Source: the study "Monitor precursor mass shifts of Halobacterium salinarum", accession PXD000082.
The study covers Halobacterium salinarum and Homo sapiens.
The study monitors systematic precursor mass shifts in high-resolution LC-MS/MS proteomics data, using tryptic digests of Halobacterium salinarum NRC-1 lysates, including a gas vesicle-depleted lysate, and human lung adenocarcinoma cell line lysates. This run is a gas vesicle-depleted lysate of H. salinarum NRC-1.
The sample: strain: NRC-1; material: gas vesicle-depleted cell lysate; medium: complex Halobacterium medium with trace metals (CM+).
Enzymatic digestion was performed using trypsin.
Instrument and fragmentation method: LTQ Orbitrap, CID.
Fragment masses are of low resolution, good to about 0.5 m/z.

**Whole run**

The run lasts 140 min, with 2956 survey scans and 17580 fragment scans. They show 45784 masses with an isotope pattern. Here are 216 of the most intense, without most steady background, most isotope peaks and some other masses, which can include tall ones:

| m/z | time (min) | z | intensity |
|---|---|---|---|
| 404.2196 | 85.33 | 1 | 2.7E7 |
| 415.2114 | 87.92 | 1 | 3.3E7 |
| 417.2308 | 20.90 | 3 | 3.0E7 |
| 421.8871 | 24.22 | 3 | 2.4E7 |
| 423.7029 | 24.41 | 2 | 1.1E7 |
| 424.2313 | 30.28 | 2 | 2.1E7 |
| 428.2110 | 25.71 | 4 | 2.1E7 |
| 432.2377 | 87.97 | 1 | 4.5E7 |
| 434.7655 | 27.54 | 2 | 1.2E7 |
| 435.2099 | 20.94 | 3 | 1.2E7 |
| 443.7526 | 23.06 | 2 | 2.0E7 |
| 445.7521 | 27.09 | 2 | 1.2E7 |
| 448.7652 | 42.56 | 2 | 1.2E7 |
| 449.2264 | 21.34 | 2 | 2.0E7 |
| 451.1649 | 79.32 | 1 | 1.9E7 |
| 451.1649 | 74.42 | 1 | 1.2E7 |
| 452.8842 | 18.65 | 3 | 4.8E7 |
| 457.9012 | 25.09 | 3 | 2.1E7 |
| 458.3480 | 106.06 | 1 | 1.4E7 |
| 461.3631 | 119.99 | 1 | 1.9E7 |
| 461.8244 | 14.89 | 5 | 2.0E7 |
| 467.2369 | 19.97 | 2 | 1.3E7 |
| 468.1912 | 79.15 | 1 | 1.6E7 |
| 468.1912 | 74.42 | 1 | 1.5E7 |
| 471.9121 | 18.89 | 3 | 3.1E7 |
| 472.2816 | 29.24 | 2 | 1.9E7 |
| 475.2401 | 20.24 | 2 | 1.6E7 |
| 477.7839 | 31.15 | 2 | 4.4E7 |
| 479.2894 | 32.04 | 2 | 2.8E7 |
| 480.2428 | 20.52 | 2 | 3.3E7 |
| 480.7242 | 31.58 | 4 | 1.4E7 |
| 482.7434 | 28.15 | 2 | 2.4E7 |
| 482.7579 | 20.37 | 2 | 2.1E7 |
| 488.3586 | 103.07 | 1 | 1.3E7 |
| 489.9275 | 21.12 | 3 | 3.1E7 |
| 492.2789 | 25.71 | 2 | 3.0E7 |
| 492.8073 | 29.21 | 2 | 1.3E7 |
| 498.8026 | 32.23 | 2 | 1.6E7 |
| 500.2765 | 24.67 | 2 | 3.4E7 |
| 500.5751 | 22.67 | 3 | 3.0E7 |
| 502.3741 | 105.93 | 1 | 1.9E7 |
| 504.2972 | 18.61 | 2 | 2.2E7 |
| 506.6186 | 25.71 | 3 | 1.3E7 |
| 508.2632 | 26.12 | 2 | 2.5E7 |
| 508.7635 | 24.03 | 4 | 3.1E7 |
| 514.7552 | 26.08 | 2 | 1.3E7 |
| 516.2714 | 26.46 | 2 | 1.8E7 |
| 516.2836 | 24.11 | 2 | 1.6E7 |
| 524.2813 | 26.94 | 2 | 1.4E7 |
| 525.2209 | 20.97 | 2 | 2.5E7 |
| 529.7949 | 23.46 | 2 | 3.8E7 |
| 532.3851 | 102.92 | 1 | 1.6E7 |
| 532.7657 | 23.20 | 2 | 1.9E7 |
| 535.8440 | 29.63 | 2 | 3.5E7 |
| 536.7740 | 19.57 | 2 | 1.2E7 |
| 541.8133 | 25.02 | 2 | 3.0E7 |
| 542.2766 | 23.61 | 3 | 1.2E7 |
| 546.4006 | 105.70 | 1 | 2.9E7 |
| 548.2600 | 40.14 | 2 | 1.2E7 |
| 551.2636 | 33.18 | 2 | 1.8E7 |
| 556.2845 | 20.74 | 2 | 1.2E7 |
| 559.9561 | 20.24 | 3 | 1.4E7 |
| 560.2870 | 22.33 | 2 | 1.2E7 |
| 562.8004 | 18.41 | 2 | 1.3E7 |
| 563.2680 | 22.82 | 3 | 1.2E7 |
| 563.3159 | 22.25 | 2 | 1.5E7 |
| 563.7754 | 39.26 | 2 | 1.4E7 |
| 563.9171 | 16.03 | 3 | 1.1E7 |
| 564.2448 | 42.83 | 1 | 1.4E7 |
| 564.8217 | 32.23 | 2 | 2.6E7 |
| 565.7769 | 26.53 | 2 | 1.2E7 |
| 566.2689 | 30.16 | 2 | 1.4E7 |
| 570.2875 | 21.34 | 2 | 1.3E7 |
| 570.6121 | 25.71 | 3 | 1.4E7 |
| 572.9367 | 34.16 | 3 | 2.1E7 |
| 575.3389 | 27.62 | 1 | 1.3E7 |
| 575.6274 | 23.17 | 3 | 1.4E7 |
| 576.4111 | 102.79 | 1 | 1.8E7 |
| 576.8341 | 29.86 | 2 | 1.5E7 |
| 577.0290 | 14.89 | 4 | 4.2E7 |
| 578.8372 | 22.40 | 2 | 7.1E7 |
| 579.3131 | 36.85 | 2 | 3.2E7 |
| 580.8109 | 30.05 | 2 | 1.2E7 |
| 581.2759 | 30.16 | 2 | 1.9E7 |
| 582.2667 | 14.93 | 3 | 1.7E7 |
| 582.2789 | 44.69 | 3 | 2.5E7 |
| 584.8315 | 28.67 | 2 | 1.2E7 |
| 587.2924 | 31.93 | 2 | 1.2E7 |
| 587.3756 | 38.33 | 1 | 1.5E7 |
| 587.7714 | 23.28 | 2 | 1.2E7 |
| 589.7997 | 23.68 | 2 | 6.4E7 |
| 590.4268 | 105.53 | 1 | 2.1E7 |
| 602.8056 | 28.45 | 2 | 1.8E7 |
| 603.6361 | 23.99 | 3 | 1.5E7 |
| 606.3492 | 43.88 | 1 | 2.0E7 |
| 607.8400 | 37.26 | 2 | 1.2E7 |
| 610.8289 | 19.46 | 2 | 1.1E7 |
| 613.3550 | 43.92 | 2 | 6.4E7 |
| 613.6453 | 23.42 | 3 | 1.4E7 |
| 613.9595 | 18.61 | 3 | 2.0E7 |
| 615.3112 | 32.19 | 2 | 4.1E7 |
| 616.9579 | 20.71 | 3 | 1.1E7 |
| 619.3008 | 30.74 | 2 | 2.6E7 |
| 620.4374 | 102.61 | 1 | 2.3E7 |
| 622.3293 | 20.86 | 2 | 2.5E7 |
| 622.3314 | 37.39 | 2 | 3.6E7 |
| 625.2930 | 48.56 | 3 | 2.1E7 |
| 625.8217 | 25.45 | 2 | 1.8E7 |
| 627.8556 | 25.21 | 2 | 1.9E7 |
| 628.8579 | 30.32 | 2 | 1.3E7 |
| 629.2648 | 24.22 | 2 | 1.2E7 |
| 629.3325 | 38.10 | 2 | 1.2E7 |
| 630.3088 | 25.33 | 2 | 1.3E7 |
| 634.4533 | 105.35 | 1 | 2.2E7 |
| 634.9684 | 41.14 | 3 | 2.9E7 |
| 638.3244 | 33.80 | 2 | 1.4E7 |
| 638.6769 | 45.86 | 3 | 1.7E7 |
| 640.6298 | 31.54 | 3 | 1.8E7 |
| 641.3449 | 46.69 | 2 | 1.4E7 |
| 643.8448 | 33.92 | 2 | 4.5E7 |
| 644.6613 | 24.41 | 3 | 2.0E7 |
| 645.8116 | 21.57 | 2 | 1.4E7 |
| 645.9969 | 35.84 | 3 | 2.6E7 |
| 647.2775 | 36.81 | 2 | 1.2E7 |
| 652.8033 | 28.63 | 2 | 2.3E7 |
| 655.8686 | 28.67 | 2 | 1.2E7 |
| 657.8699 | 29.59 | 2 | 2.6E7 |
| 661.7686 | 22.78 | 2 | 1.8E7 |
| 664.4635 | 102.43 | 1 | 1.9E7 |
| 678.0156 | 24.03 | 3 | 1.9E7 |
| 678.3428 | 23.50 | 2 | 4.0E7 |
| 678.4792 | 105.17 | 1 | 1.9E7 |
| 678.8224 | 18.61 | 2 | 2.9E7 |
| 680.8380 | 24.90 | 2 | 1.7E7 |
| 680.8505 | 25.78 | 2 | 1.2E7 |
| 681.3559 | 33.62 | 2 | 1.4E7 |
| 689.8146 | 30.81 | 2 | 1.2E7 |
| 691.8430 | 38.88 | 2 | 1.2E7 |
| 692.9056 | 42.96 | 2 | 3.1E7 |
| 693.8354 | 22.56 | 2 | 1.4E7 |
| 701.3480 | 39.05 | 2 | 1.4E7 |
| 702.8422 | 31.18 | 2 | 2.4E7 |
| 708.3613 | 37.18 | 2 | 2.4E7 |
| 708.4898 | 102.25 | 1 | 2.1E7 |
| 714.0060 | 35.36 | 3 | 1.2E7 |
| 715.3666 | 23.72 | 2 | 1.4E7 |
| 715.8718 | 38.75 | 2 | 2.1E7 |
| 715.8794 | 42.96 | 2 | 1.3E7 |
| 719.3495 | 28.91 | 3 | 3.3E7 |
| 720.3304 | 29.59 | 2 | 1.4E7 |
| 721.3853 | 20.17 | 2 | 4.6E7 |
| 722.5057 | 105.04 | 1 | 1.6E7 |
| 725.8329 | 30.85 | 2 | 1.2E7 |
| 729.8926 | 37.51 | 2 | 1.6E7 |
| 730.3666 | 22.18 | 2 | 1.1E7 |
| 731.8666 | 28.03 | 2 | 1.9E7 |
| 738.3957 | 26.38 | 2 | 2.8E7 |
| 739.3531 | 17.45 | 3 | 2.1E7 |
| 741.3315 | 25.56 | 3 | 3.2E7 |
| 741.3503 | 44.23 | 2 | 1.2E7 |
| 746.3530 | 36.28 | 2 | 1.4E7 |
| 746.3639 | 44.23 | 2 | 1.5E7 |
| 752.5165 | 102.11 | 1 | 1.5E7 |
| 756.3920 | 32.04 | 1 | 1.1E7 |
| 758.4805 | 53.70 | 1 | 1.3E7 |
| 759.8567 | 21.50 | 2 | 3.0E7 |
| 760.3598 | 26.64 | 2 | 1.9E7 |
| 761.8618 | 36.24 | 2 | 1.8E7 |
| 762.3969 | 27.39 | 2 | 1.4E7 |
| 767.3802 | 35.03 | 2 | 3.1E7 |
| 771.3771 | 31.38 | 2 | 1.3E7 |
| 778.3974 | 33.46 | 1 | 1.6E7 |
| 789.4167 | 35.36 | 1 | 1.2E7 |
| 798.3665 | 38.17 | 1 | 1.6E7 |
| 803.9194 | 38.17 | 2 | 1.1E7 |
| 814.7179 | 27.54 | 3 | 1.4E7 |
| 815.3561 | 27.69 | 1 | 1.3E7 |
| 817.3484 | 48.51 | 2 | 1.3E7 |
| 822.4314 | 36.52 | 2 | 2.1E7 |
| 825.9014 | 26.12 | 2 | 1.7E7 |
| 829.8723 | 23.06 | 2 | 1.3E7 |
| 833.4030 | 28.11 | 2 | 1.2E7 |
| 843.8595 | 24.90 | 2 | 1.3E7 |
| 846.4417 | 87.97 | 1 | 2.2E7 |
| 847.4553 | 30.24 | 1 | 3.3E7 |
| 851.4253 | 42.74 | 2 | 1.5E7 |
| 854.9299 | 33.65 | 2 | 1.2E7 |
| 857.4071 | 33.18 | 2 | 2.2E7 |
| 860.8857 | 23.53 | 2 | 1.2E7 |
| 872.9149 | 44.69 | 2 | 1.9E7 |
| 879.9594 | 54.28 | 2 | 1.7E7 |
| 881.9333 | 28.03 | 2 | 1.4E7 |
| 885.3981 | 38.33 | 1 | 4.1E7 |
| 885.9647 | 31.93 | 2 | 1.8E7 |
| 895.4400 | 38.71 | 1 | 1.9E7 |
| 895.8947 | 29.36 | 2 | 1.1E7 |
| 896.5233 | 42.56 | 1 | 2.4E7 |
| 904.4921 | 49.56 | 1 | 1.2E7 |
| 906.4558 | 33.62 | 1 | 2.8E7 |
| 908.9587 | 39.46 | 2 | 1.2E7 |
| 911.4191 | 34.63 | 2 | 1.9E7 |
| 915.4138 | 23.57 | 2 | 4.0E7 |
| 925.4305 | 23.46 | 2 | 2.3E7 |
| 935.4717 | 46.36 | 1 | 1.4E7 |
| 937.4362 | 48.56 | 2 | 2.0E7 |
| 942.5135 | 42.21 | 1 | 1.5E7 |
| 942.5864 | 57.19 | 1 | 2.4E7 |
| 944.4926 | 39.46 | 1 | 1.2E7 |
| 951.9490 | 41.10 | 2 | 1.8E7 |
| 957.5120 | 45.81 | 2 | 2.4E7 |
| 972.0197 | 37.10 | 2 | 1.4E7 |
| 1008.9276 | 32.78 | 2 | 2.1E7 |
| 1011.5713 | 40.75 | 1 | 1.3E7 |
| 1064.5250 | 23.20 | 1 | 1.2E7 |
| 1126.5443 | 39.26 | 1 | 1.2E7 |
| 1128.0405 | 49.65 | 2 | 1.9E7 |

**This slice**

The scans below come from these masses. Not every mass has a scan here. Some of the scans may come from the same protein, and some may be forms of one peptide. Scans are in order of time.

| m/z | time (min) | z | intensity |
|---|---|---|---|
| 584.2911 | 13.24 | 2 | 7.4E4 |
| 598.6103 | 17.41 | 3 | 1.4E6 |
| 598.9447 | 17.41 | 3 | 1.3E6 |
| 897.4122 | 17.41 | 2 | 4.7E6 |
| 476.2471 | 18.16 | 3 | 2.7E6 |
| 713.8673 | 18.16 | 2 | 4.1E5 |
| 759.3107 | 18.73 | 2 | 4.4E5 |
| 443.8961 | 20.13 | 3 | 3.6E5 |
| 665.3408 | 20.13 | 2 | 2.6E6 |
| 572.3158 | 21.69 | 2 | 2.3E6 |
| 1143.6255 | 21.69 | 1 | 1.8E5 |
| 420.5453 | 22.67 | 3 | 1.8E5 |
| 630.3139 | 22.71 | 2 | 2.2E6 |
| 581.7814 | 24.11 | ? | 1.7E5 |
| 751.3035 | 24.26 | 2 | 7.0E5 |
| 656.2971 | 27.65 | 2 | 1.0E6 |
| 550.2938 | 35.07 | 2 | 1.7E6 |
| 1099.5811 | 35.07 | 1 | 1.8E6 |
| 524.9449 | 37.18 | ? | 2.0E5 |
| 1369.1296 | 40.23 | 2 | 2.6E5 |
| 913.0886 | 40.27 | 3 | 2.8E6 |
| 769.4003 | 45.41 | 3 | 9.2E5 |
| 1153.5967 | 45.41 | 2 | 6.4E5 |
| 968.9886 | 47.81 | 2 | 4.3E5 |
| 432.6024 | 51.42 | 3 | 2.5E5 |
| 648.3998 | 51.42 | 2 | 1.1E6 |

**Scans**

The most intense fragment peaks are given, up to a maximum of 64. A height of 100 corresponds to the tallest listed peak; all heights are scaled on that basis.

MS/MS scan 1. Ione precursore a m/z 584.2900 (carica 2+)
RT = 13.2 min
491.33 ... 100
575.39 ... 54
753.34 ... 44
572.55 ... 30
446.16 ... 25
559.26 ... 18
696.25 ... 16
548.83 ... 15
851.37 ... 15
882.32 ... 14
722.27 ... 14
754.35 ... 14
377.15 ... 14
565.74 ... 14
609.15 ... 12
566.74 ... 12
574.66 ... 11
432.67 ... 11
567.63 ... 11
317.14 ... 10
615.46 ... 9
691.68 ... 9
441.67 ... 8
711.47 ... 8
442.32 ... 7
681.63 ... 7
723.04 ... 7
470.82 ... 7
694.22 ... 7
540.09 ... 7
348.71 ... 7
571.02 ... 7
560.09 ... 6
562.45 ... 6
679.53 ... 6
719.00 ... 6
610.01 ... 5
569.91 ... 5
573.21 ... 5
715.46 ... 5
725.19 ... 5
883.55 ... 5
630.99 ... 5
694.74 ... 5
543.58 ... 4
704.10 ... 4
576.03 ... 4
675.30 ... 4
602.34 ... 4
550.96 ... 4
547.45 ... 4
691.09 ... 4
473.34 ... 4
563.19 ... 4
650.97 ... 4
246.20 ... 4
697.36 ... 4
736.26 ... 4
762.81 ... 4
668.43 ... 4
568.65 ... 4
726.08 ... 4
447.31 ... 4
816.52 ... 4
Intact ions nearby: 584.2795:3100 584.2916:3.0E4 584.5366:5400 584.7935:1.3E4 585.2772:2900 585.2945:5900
Ion assignments: y2 = 246.20 | y3 = 317.14 | y7 2+ = 377.15 | y8-H2O 2+ = 432.67 | y8 2+ = 441.67 | y4 = 446.16 | y4 isotope = 447.31 | y9 2+ = 491.33 | y10 2+ = 548.83 | y5 = 559.26 | y5 isotope = 560.09 | precursor-H2O 2+ = 575.39 | b6 = 609.15 | b6 isotope = 610.01 | y6 = 696.25 | y6 isotope = 697.36 | b7 = 722.27 | y7 = 753.34 | y7 isotope = 754.35 | b8 = 851.37 | y8 = 882.32
Likeliest peptide: ADVEGHIEAAR
Confidence: 99%
From: Uncharacterized protein (VNG_0125H, Q9HSQ5)

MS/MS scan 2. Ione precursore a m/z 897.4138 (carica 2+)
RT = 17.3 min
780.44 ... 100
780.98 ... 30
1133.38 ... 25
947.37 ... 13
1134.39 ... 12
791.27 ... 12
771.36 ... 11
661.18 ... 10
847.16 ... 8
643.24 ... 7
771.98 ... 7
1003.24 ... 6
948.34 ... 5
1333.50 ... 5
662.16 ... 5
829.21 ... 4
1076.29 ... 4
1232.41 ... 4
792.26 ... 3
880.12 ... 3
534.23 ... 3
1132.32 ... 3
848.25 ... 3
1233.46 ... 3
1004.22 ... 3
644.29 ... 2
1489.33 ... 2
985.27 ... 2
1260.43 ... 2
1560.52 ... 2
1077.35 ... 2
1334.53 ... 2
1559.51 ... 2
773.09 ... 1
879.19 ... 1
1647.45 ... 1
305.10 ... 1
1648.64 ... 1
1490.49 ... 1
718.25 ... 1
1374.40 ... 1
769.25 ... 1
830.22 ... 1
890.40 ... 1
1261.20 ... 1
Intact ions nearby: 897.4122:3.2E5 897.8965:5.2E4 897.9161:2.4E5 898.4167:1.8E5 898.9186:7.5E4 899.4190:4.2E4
Ion assignments: y3 = 305.10 | b6-H2O = 643.24 | b6 = 661.18 | b7 = 718.25 | y15-H2O 2+ = 771.36 | y15 2+ = 780.44 | y7 = 791.27 | y7 isotope = 792.26 | b8-H2O = 829.21 | b8-H2O isotope = 830.22 | b8 = 847.16 | b8 isotope = 848.25 | y9 = 947.37 | y9 isotope = 948.34 | b10 = 1003.24 | b10 isotope = 1004.22 | y10 = 1076.29 | y10 isotope = 1077.35 | b11 = 1132.32 | y11 = 1133.38 | y11 isotope = 1134.39 | b12 = 1260.43 | y13 = 1333.50 | y13 isotope = 1334.53 | b13 = 1374.40 | b14 = 1489.33 | b14 isotope = 1490.49
Likeliest peptide: AYPETVGEGVEQNDSAK
Confidence: 99%
From: Aminopeptidase (Homolog to leucyl aminopeptidase/ aminopeptidase T) (pepB2, Q9HMP2)

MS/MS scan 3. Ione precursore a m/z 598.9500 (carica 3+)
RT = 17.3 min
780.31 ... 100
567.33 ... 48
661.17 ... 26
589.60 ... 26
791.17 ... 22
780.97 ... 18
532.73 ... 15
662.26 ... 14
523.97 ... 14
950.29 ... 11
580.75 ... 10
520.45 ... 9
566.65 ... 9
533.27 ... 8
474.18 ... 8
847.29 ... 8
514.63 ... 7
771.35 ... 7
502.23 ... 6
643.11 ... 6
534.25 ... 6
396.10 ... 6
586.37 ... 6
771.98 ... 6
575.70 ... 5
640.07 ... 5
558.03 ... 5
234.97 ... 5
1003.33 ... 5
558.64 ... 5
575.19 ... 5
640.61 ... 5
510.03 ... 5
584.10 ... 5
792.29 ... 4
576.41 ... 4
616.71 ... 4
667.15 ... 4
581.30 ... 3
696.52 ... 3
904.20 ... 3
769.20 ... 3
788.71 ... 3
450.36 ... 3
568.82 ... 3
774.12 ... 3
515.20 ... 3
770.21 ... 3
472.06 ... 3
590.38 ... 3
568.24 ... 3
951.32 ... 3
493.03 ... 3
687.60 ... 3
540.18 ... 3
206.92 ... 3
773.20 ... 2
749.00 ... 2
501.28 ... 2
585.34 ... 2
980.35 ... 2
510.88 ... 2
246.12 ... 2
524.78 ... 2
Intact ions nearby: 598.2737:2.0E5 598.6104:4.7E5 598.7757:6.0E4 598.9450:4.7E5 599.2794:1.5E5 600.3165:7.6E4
Ion assignments: b2 = 234.97 | y9 2+ = 474.18 | b11 2+ = 566.65 | y11 2+ = 567.33 | y12 2+ = 616.71 | b6 = 661.17 | y15 2+ = 780.31 | y7 = 791.17 | y7 isotope = 792.29 | b8 = 847.29 | b9 = 904.20 | b10 = 1003.33
Likeliest peptide: AYPETVGEGVEQNDSAK at M+1
Confidence: 90%
From: Aminopeptidase (Homolog to leucyl aminopeptidase/ aminopeptidase T) (pepB2, Q9HMP2)

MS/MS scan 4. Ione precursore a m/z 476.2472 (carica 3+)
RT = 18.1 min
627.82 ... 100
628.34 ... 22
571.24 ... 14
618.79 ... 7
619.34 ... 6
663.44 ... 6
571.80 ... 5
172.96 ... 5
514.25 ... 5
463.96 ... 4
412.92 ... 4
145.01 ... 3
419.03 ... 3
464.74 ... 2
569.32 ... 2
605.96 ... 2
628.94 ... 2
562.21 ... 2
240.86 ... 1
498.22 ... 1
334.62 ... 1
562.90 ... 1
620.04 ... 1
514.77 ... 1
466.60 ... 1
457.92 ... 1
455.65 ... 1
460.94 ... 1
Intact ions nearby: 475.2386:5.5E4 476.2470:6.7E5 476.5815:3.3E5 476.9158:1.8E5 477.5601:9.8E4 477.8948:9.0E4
Ion assignments: a2 = 145.01 | b2 = 172.96 | y11 3+ = 419.03 | y8 2+ = 463.96 | y9 2+ = 514.25 | y10 2+ = 571.24 | y11 2+ = 627.82 | y12 2+ = 663.44
Likeliest peptide: TALNTEEVASHVR
Confidence: 99%
From: Uncharacterized protein (VNG_0125H, Q9HSQ5)

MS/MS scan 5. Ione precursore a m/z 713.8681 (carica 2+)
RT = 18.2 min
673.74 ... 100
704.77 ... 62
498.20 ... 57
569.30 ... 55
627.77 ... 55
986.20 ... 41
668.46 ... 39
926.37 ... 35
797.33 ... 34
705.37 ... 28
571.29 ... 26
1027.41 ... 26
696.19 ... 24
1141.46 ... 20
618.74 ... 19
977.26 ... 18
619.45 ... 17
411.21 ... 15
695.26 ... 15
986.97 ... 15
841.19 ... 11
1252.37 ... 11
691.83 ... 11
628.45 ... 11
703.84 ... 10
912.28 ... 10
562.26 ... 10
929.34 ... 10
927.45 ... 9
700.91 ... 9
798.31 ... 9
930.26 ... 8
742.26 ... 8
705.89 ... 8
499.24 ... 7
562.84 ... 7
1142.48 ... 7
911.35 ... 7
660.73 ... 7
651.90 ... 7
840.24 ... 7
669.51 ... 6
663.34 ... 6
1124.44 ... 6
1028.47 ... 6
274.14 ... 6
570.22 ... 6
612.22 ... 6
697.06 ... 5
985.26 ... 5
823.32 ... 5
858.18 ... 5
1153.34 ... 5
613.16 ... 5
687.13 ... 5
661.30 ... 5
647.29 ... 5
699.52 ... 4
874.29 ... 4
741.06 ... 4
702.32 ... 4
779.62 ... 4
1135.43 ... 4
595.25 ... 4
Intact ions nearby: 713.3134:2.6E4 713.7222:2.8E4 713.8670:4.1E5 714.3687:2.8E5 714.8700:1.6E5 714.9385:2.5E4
The same neutral mass as scan 4, at another charge and at about the same time. Shared peaks include scan 4's y10 2+, y11 2+ and y12 2+.
Ion assignments: y2 = 274.14 | y3 = 411.21 | y4 = 498.20 | y4 isotope = 499.24 | y10-H2O 2+ = 562.26 | y5 = 569.30 | y5 isotope = 570.22 | y10 2+ = 571.29 | b6-H2O = 612.22 | y11 2+ = 627.77 | y12 2+ = 663.34 | y6 = 668.46 | y6 isotope = 669.51 | precursor-H2O 2+ = 704.77 | b7-NH3 = 742.26 | y7 = 797.33 | y7 isotope = 798.31 | b8-H2O = 840.24 | b9-H2O = 911.35 | b9-NH3 = 912.28 | y8 = 926.37 | y8 isotope = 927.45 | b9 = 929.34 | y9 = 1027.41 | y9 isotope = 1028.47 | y10-NH3 = 1124.44 | b11-H2O = 1135.43 | y10 = 1141.46 | y10 isotope = 1142.48 | b11 = 1153.34
Likeliest peptide: TALNTEEVASHVR
Confidence: 99%
From: Uncharacterized protein (VNG_0125H, Q9HSQ5)

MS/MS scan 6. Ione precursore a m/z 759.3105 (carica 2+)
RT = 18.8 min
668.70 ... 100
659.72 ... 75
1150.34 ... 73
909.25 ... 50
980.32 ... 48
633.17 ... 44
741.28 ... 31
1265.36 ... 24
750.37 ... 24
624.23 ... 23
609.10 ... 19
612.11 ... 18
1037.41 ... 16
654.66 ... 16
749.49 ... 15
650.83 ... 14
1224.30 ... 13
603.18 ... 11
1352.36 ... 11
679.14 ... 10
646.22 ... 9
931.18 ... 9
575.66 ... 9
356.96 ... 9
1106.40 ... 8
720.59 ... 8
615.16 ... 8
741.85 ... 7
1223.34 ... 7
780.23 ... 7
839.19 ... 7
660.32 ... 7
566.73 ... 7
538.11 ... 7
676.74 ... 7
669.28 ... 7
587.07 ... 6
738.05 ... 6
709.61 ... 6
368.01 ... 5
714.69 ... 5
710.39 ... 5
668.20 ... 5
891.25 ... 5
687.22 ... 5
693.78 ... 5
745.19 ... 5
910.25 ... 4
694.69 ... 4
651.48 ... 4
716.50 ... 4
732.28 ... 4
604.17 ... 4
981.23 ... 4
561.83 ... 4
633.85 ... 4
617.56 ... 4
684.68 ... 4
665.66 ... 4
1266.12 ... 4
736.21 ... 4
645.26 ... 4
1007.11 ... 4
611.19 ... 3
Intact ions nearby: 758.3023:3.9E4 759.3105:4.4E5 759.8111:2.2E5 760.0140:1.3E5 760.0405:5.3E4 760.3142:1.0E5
Ion assignments: no ion series assigned
Likeliest peptide: unidentified

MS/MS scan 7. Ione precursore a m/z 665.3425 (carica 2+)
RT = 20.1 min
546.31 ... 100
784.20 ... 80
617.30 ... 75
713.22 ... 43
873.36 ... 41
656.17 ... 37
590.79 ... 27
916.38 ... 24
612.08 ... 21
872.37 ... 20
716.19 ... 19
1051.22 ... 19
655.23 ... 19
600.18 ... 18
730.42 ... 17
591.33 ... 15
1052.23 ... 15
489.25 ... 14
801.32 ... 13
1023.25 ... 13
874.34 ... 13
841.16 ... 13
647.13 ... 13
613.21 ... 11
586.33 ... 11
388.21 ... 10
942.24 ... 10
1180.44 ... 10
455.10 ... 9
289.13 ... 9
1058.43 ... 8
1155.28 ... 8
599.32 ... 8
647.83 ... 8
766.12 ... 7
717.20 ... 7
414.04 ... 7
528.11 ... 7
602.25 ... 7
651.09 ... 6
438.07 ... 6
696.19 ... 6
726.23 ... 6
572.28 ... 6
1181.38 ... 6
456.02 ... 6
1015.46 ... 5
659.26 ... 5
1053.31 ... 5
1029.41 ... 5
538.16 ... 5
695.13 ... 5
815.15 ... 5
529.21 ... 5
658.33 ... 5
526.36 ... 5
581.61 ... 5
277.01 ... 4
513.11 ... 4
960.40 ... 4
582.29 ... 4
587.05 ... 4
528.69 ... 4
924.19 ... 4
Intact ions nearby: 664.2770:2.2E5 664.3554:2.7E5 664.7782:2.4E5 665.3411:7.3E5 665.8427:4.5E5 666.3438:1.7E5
Ion assignments: y2 = 289.13 | y3 = 388.21 | b4 = 414.04 | y4 = 489.25 | y5-H2O = 528.11 | y5 = 546.31 | b6-H2O = 582.29 | y6-H2O = 599.32 | b6 = 600.18 | y6 = 617.30 | precursor-H2O 2+ = 656.17 | b7-H2O = 695.13 | b7-NH3 = 696.19 | b7 = 713.22 | y7 = 730.42 | b8 = 784.20 | y8 = 801.32 | b9 = 841.16 | y9 = 916.38 | b10 = 942.24 | y10 = 1015.46 | b12 = 1155.28
Likeliest peptide: ADQVDAIAGTVNR
Confidence: 99%
From: Phosphoenolpyruvate carboxylase (ppcA, Q9HN43)

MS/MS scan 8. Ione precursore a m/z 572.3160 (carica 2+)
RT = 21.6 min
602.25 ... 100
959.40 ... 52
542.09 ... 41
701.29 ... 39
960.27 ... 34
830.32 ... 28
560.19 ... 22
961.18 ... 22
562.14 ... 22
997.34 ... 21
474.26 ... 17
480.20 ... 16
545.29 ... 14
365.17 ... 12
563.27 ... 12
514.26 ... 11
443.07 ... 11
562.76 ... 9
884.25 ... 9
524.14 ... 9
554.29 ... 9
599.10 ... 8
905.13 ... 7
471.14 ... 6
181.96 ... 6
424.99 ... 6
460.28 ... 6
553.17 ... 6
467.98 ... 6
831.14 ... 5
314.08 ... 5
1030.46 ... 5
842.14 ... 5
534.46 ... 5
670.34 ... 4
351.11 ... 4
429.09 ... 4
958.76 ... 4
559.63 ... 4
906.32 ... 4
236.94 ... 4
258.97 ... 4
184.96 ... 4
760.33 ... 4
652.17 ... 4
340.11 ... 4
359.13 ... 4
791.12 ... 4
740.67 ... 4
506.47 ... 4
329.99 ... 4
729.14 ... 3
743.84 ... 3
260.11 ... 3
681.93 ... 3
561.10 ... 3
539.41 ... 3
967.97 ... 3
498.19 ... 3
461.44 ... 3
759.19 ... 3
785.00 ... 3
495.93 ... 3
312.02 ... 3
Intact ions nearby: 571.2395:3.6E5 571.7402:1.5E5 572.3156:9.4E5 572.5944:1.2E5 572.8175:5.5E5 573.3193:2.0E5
Ion assignments: b2 = 184.96 | b3 = 314.08 | y7 2+ = 351.11 | y3 = 359.13 | b4-H2O = 424.99 | b4 = 443.07 | y4 = 474.26 | y9 2+ = 480.20 | a5 = 514.26 | b5-H2O = 524.14 | b5 = 542.09 | y5 = 545.29 | b6 = 599.10 | y6 = 602.25 | b7-H2O = 652.17 | b7 = 670.34 | y7 = 701.29 | y8 = 830.32 | y8 isotope = 831.14 | b9 = 884.25 | y9 = 959.40 | y9 isotope = 960.27 | b10 = 997.34 | y10 = 1030.46
Likeliest peptide: LAEEVGADVIK
Confidence: 99%
From: 2-amino-3,7-dideoxy-D-threo-hept-6-ulosonate synthase (aroA', Q9HSB8)

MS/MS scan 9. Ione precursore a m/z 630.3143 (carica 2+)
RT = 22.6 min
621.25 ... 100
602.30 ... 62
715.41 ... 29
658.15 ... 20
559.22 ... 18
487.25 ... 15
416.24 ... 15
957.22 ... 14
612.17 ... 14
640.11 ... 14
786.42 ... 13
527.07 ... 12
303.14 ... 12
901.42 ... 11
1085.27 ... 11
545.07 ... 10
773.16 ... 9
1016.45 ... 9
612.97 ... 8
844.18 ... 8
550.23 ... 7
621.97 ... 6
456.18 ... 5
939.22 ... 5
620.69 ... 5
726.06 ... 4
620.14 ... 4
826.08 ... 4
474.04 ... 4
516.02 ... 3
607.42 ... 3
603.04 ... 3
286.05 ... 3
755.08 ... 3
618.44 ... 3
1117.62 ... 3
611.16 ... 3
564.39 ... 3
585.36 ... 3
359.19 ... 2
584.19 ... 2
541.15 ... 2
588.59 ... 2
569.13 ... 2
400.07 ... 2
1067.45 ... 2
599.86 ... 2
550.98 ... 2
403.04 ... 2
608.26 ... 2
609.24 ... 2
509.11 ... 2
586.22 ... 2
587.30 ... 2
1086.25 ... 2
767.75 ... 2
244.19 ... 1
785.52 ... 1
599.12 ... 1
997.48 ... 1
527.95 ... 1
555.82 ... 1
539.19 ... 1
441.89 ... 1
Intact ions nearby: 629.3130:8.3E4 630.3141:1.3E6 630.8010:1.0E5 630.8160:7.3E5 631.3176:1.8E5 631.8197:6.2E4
Ion assignments: y2-NH3 = 286.05 | y2 = 303.14 | b4 = 359.19 | y3 = 416.24 | b5-H2O = 456.18 | b5 = 474.04 | y4 = 487.25 | b6-H2O = 527.07 | b6-H2O isotope = 527.95 | b6 = 545.07 | y10-H2O 2+ = 550.23 | y10 2+ = 559.22 | y5-H2O = 584.19 | y5 = 602.30 | precursor-H2O 2+ = 621.25 | b7 = 658.15 | y6 = 715.41 | b8 = 773.16 | y7 = 786.42 | b9 = 844.18 | y8 = 901.42 | y9 = 1016.45 | b11-H2O = 1067.45 | y10 = 1117.62
Likeliest peptide: AATDDAIDALQR
Confidence: 99%
From: Phosphoenolpyruvate carboxylase (ppcA, Q9HN43)

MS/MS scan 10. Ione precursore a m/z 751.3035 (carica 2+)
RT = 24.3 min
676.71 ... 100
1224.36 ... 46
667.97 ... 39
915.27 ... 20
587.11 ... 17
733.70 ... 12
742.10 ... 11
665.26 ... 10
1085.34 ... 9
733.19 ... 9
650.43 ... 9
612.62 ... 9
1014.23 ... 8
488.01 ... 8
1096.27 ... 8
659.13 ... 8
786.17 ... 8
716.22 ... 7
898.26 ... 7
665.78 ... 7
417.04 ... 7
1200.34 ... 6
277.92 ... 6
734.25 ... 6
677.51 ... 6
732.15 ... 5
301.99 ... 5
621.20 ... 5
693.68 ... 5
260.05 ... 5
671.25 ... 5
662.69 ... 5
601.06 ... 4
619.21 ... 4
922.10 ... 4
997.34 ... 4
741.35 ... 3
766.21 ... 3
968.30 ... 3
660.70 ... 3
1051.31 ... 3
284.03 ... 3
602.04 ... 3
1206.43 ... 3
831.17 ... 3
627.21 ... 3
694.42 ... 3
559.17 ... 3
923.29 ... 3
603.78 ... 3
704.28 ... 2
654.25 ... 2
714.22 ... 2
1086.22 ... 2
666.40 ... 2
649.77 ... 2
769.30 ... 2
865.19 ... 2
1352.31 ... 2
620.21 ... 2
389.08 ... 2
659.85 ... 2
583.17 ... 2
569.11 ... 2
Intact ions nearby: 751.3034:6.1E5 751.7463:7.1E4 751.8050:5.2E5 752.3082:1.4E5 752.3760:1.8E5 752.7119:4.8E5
Ion assignments: y2-H2O = 260.05 | y2 = 277.92 | b2-H2O = 284.03 | b2 = 301.99 | b3 = 417.04 | b4 = 488.01 | a5 = 559.17 | b5-H2O = 569.11 | b5 = 587.11 | b10 2+ = 612.62 | y5 = 671.25 | b11 2+ = 676.71 | y11 2+ = 693.68 | b6 = 716.22 | precursor-H2O 2+ = 742.10 | y6 = 786.17 | b7 = 831.17 | y7-NH3 = 898.26 | y7 = 915.27 | b8 = 968.30 | y8-NH3 = 997.34 | y8 = 1014.23 | y9 = 1085.34 | y9 isotope = 1086.22 | b9 = 1096.27 | y10 = 1200.34 | b10-H2O = 1206.43 | b10 = 1224.36 | b11 = 1352.31
Likeliest peptide: DWDAVEDHQQQM
Confidence: 99%
From: Aminopeptidase (Homolog to leucyl aminopeptidase/ aminopeptidase T) (pepB2, Q9HMP2)

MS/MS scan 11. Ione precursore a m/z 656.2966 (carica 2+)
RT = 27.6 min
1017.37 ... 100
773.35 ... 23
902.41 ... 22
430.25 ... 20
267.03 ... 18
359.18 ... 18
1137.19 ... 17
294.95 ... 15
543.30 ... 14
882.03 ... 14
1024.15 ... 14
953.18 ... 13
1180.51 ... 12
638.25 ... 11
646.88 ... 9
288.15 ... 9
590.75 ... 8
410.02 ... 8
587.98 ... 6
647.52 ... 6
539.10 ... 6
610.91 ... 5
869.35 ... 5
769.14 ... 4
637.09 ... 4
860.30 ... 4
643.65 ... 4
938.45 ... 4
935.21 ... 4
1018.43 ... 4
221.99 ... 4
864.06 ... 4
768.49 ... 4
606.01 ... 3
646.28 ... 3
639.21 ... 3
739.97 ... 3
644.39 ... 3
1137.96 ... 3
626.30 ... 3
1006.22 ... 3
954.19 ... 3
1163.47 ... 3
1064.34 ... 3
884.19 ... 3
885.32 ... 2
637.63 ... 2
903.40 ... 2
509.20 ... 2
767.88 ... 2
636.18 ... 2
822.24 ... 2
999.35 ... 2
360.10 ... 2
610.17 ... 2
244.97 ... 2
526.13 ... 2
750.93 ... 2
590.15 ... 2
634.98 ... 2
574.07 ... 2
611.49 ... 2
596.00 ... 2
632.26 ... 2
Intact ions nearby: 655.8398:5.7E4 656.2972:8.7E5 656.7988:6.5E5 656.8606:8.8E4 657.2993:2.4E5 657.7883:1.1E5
Ion assignments: a2 = 267.03 | y2 = 288.15 | b2 = 294.95 | y3 = 359.18 | y3 isotope = 360.10 | b3 = 410.02 | y4 = 430.25 | y9 2+ = 509.20 | b4 = 539.10 | y5 = 543.30 | y10 2+ = 590.75 | b5-H2O = 636.18 | b6 = 769.14 | y7 = 773.35 | y8 = 902.41 | y8 isotope = 903.40 | b8-H2O = 935.21 | b8 = 953.18 | b8 isotope = 954.19 | y9-H2O = 999.35 | b9-H2O = 1006.22 | y9 = 1017.37 | y9 isotope = 1018.43 | y10-NH3 = 1163.47 | y10 = 1180.51
Likeliest peptide: MYDEDDLAAIR
Confidence: 99%
From: Methylmalonyl-CoA mutase, subunit alpha (mcmA1, Q9HRZ1)

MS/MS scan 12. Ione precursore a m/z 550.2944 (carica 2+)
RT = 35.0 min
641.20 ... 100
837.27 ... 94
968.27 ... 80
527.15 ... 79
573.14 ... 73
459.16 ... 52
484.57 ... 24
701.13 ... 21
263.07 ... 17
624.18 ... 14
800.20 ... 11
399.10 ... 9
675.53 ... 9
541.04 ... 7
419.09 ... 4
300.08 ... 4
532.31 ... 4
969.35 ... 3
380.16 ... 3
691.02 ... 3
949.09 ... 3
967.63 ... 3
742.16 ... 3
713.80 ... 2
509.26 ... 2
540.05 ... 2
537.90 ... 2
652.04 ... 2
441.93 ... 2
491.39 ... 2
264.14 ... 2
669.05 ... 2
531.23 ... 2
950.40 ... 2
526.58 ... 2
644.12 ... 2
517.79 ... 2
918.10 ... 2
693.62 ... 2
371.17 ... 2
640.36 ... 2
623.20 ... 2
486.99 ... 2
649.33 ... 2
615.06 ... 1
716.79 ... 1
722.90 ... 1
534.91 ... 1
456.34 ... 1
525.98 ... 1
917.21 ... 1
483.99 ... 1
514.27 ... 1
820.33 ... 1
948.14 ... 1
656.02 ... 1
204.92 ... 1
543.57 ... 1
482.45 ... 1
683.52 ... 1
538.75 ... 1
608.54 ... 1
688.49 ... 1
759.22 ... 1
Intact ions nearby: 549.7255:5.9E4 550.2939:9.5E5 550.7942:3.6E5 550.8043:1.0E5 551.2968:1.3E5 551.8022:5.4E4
Ion assignments: y2 = 263.07 | b3 = 300.08 | b4 = 399.10 | y4 = 459.16 | b6-H2O = 509.26 | b6 = 527.15 | y5 = 573.14 | b7-NH3 = 624.18 | b7 = 641.20 | y7 = 701.13 | y8 = 800.20 | b9 = 837.27 | b10 = 968.27
Likeliest peptide: IGEVGANPVML
Confidence: 99%
From: Aminopeptidase (Homolog to leucyl aminopeptidase/ aminopeptidase T) (pepB2, Q9HMP2)

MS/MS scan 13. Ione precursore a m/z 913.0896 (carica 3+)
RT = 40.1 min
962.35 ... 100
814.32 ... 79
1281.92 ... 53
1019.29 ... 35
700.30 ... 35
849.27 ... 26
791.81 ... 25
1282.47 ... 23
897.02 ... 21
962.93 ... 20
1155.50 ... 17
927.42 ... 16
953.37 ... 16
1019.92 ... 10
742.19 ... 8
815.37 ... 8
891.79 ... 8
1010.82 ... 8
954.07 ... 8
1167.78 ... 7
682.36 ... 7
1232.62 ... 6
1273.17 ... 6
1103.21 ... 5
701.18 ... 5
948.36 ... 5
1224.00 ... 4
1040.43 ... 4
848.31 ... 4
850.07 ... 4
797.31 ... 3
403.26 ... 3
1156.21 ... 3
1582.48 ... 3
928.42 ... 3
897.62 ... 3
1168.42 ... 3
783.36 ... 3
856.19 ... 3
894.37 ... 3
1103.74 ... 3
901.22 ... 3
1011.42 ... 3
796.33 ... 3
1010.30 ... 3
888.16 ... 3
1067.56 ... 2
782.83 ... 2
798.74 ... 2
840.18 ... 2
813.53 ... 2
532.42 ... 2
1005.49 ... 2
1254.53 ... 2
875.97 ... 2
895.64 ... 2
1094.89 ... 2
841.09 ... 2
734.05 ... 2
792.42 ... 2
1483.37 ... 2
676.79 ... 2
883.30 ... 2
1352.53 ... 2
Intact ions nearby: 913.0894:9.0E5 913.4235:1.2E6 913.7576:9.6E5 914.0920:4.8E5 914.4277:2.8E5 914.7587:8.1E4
Ion assignments: y3 = 403.26 | y6-H2O = 682.36 | y6 = 700.30 | y6 isotope = 701.18 | b12 2+ = 742.19 | b13 2+ = 791.81 | y7-H2O = 796.33 | y7-NH3 = 797.31 | y7 = 814.32 | y7 isotope = 815.37 | b14 2+ = 849.27 | b15-H2O 2+ = 897.02 | y8 = 927.42 | y8 isotope = 928.42 | b16-H2O 2+ = 953.37 | b16 2+ = 962.35 | y17 2+ = 1011.42 | b17 2+ = 1019.29 | y9 = 1040.43 | y10 = 1155.50 | b21 2+ = 1232.62 | y11 = 1254.53 | b22 2+ = 1281.92 | b11 = 1352.53 | b13 = 1582.48
Likeliest peptide: DWDAVEDHQQQMVDILNPAEEVR
Confidence: 99%
From: Aminopeptidase (Homolog to leucyl aminopeptidase/ aminopeptidase T) (pepB2, Q9HMP2)

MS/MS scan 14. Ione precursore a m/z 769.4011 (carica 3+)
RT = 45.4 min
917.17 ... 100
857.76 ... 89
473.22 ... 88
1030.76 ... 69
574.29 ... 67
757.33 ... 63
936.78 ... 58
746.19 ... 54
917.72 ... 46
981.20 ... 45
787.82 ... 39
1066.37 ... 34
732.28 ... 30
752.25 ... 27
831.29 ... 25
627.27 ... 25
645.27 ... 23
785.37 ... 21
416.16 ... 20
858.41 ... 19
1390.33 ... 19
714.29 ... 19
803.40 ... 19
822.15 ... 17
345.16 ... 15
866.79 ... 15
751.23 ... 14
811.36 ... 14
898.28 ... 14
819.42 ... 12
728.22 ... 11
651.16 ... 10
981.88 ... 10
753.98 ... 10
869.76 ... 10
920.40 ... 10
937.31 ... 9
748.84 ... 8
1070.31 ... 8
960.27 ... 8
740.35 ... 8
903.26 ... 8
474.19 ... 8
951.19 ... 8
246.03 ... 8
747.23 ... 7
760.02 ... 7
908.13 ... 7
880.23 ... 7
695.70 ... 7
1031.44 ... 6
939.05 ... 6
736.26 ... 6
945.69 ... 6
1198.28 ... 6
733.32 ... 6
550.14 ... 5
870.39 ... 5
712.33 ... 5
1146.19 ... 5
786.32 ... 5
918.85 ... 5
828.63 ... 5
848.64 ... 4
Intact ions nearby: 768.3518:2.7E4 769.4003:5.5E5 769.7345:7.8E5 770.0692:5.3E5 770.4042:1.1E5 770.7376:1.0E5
Ion assignments: y2 = 246.03 | y3 = 345.16 | y4 = 416.16 | y5 = 473.22 | y5 isotope = 474.19 | b5 = 550.14 | y6 = 574.29 | y7-H2O = 627.27 | y7 = 645.27 | b6 = 651.16 | b13 2+ = 695.70 | y8-H2O or y15-H2O 2+ = 714.29 | y8 = 732.28 | y8 isotope = 733.32 | a7 = 736.26 | b14 2+ = 752.25 | y9-H2O = 785.37 | b15 2+ = 787.82 | y9 = 803.40 | y17-H2O 2+ = 819.42 | y17 2+ = 828.63 | b16 2+ = 831.29 | b17-H2O 2+ = 857.76 | b17 2+ = 866.79 | b18 2+ = 917.17 | y19-H2O 2+ = 920.40 | b19-H2O 2+ = 936.78 | b20 2+ = 981.20 | b21 2+ = 1030.76 | b22 2+ = 1066.37
Likeliest peptide: LGYDTTLPVSVDEIASATGAVAR
Confidence: 99%
From: 3-methyl-2-oxobutanoate hydroxymethyltransferase (panB, Q9HPT6)

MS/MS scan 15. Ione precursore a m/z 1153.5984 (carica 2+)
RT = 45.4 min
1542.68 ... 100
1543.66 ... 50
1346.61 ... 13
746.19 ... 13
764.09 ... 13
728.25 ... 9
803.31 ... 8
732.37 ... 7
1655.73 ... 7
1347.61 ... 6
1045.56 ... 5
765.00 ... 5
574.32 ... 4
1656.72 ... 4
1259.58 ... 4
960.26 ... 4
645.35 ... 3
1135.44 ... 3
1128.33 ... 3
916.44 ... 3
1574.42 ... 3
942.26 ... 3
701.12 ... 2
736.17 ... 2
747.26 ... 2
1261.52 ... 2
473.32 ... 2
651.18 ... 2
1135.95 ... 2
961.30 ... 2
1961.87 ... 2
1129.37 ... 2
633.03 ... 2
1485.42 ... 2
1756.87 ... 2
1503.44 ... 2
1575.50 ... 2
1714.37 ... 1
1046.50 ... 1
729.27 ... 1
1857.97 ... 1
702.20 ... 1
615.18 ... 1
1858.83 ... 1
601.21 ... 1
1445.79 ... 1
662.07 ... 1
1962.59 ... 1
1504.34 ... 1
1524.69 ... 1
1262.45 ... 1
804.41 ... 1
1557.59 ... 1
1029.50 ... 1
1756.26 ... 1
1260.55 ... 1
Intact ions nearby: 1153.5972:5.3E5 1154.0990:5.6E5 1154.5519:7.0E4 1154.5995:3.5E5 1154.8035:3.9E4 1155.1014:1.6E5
Same neutral mass as scan 14, in a different charge state and at about the same time. Shared peaks include scan 14's y5, y6, y7, y8 and y9.
Ion assignments: y5 = 473.32 | y6 = 574.32 | y7 = 645.35 | y8 = 732.37 | a7 = 736.17 | b7-H2O = 746.19 | b7-H2O isotope = 747.26 | b7 = 764.09 | b7 isotope = 765.00 | y9 = 803.31 | y9 isotope = 804.41 | y10 = 916.44 | b9-H2O = 942.26 | b9 = 960.26 | b9 isotope = 961.30 | y11 = 1045.56 | y11 isotope = 1046.50 | b11-H2O = 1128.33 | b11-H2O isotope = 1129.37 | y13 = 1259.58 | y13 isotope = 1260.55 | b12 = 1261.52 | b12 isotope = 1262.45 | y14 = 1346.61 | y14 isotope = 1347.61 | y16 = 1542.68 | y16 isotope = 1543.66 | y17 = 1655.73 | y17 isotope = 1656.72 | b20 = 1961.87
Likeliest peptide: LGYDTTLPVSVDEIASATGAVAR
Confidence: 99%
From: 3-methyl-2-oxobutanoate hydroxymethyltransferase (panB, Q9HPT6)

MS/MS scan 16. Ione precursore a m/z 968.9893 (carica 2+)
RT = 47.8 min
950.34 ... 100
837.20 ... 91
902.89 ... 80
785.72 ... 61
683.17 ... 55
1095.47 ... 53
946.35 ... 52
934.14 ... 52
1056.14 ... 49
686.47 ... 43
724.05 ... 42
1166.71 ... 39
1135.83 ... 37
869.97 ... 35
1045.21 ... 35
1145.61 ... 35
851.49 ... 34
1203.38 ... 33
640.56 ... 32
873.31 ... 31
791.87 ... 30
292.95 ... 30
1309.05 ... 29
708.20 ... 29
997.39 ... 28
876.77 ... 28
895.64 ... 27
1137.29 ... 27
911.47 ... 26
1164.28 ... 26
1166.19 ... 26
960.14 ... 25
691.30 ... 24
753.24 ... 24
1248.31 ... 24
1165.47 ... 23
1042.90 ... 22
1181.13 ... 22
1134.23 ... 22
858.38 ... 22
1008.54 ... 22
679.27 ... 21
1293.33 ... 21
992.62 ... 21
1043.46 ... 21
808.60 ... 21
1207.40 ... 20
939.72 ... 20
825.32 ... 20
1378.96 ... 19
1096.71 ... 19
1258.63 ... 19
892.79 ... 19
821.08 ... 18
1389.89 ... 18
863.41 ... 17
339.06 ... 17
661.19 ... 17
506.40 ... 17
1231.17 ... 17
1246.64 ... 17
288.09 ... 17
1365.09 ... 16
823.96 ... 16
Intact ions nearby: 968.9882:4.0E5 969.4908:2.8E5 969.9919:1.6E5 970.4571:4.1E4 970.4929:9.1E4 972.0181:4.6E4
Ion assignments: no ion series assigned
Likeliest peptide: no confident match

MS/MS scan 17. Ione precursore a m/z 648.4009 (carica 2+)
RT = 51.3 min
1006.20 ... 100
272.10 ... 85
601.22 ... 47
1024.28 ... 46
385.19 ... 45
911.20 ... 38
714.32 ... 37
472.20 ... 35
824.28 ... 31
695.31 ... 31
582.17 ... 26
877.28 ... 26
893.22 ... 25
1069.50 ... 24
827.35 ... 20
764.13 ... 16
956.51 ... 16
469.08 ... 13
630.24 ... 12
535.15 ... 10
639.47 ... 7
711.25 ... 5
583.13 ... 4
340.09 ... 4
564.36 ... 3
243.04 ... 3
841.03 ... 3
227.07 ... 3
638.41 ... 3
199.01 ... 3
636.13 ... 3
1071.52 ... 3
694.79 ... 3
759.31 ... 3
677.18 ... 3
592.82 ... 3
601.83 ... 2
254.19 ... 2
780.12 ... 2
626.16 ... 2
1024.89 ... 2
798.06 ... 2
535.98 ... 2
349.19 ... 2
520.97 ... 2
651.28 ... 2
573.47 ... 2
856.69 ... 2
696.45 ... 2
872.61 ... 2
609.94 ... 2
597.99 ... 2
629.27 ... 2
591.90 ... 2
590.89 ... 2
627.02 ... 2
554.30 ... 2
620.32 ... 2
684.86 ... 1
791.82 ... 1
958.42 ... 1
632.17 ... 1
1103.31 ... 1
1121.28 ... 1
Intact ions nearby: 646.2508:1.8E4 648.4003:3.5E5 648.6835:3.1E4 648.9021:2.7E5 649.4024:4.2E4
Ion assignments: a2 = 199.01 | b2 = 227.07 | y2 = 272.10 | b3 = 340.09 | y3 = 385.19 | b4 = 469.08 | y4 = 472.20 | y9 2+ = 535.15 | b5-H2O = 564.36 | b5 = 582.17 | y5 = 601.22 | precursor-H2O 2+ = 639.47 | b6-H2O = 677.18 | b6 = 695.31 | b6 isotope = 696.45 | y6 = 714.32 | b7 = 824.28 | y7 = 827.35 | b8-H2O = 893.22 | b8 = 911.20 | y8 = 956.51 | b9 = 1024.28 | y9 = 1069.50
Likeliest peptide: ILLEILESIPR
Confidence: 99%
From: Phosphoenolpyruvate carboxylase (ppcA, Q9HN43)

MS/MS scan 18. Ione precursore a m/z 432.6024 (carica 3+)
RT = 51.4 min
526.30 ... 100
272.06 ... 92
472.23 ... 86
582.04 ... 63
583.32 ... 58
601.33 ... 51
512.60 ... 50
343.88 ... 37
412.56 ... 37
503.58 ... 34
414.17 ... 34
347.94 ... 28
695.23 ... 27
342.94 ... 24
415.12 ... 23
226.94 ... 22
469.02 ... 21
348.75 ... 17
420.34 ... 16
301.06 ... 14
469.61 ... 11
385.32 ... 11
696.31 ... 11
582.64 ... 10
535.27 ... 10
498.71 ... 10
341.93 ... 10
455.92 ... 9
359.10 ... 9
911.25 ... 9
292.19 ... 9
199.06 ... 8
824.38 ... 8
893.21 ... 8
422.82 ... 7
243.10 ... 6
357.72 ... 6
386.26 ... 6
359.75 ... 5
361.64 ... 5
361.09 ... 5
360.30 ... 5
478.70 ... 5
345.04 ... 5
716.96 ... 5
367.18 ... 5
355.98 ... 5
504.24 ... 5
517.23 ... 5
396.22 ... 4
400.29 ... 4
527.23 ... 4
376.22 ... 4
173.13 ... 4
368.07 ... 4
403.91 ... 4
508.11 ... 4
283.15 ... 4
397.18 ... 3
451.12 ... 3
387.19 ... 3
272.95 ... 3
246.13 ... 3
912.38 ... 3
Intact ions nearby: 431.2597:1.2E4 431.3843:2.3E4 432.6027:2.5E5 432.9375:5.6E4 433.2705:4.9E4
The same neutral mass as scan 17, in a different charge state and at about the same time. Recurring here: that scan's b2, b6, b7, y2, y3, y4, y5 and y9 2+.
Ion assignments: a2 = 199.06 | b2 = 226.94 | y2 = 272.06 | y5-H2O 2+ or b5 2+ = 292.19 | y5 2+ = 301.06 | y6 2+ = 357.72 | y3-H2O = 367.18 | y3 = 385.32 | b7 2+ = 412.56 | y7 2+ = 414.17 | b4-H2O = 451.12 | y4 = 472.23 | y8 2+ = 478.70 | b9 2+ = 512.60 | y9 2+ = 535.27 | y5 = 601.33 | b6 = 695.23 | b6 isotope = 696.31 | b7 = 824.38
Likeliest peptide: ILLEILESIPR
Confidence: 99%
From: Phosphoenolpyruvate carboxylase (ppcA, Q9HN43)

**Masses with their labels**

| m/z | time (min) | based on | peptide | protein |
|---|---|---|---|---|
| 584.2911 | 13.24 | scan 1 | ADVEGHIEAAR | Uncharacterized protein (Q9HSQ5) |
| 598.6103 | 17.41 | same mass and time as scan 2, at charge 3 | AYPETVGEGVEQNDSAK | pepB2 |
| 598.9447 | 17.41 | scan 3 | AYPETVGEGVEQNDSAK at M+1 | pepB2 |
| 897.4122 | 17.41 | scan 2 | AYPETVGEGVEQNDSAK | pepB2 |
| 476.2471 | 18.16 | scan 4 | TALNTEEVASHVR | Uncharacterized protein (Q9HSQ5) |
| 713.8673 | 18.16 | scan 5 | TALNTEEVASHVR | Uncharacterized protein (Q9HSQ5) |
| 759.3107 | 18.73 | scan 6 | unknown | - |
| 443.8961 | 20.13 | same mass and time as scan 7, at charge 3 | ADQVDAIAGTVNR | ppcA |
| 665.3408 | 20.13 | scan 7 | ADQVDAIAGTVNR | ppcA |
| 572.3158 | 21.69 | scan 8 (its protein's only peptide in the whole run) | LAEEVGADVIK | aroA' (rests on one peptide) |
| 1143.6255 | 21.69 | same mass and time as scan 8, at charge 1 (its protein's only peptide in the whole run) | LAEEVGADVIK | aroA' (rests on one peptide) |
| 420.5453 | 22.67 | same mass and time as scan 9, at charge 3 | AATDDAIDALQR | ppcA |
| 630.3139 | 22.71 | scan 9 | AATDDAIDALQR | ppcA |
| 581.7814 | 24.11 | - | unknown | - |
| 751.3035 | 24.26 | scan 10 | DWDAVEDHQQQM | pepB2 |
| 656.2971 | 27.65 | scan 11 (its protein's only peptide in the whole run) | MYDEDDLAAIR | mcmA1 (rests on one peptide) |
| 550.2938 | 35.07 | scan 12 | IGEVGANPVML | pepB2 |
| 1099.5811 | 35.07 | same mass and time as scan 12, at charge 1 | IGEVGANPVML | pepB2 |
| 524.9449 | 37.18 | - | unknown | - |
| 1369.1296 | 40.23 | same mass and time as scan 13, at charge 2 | DWDAVEDHQQQMVDILNPAEEVR | pepB2 |
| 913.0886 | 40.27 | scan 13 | DWDAVEDHQQQMVDILNPAEEVR | pepB2 |
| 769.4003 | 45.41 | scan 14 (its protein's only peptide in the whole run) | LGYDTTLPVSVDEIASATGAVAR | panB (rests on one peptide) |
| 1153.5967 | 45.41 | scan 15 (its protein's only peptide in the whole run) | LGYDTTLPVSVDEIASATGAVAR | panB (rests on one peptide) |
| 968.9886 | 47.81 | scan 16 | unknown | - |
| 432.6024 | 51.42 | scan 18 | ILLEILESIPR | ppcA |
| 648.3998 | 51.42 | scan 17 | ILLEILESIPR | ppcA |

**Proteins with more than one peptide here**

- Scans 1, 4 and 5: 2 peptides of Uncharacterized protein (VNG_0125H, Q9HSQ5). These scans cover residues 21-31 and 58-70 of its 128 residues.
- Scans 2, 3, 10, 12 and 13: 4 peptides of Aminopeptidase (Homolog to leucyl aminopeptidase/ aminopeptidase T) (pepB2, Q9HMP2). These scans cover residues 44-54, 166-188 and 318-334 of its 369 residues.
- Scans 7, 9, 17 and 18: 3 peptides of Phosphoenolpyruvate carboxylase (ppcA, Q9HN43). These scans cover residues 100-110, 336-348 and 460-471 of its 492 residues.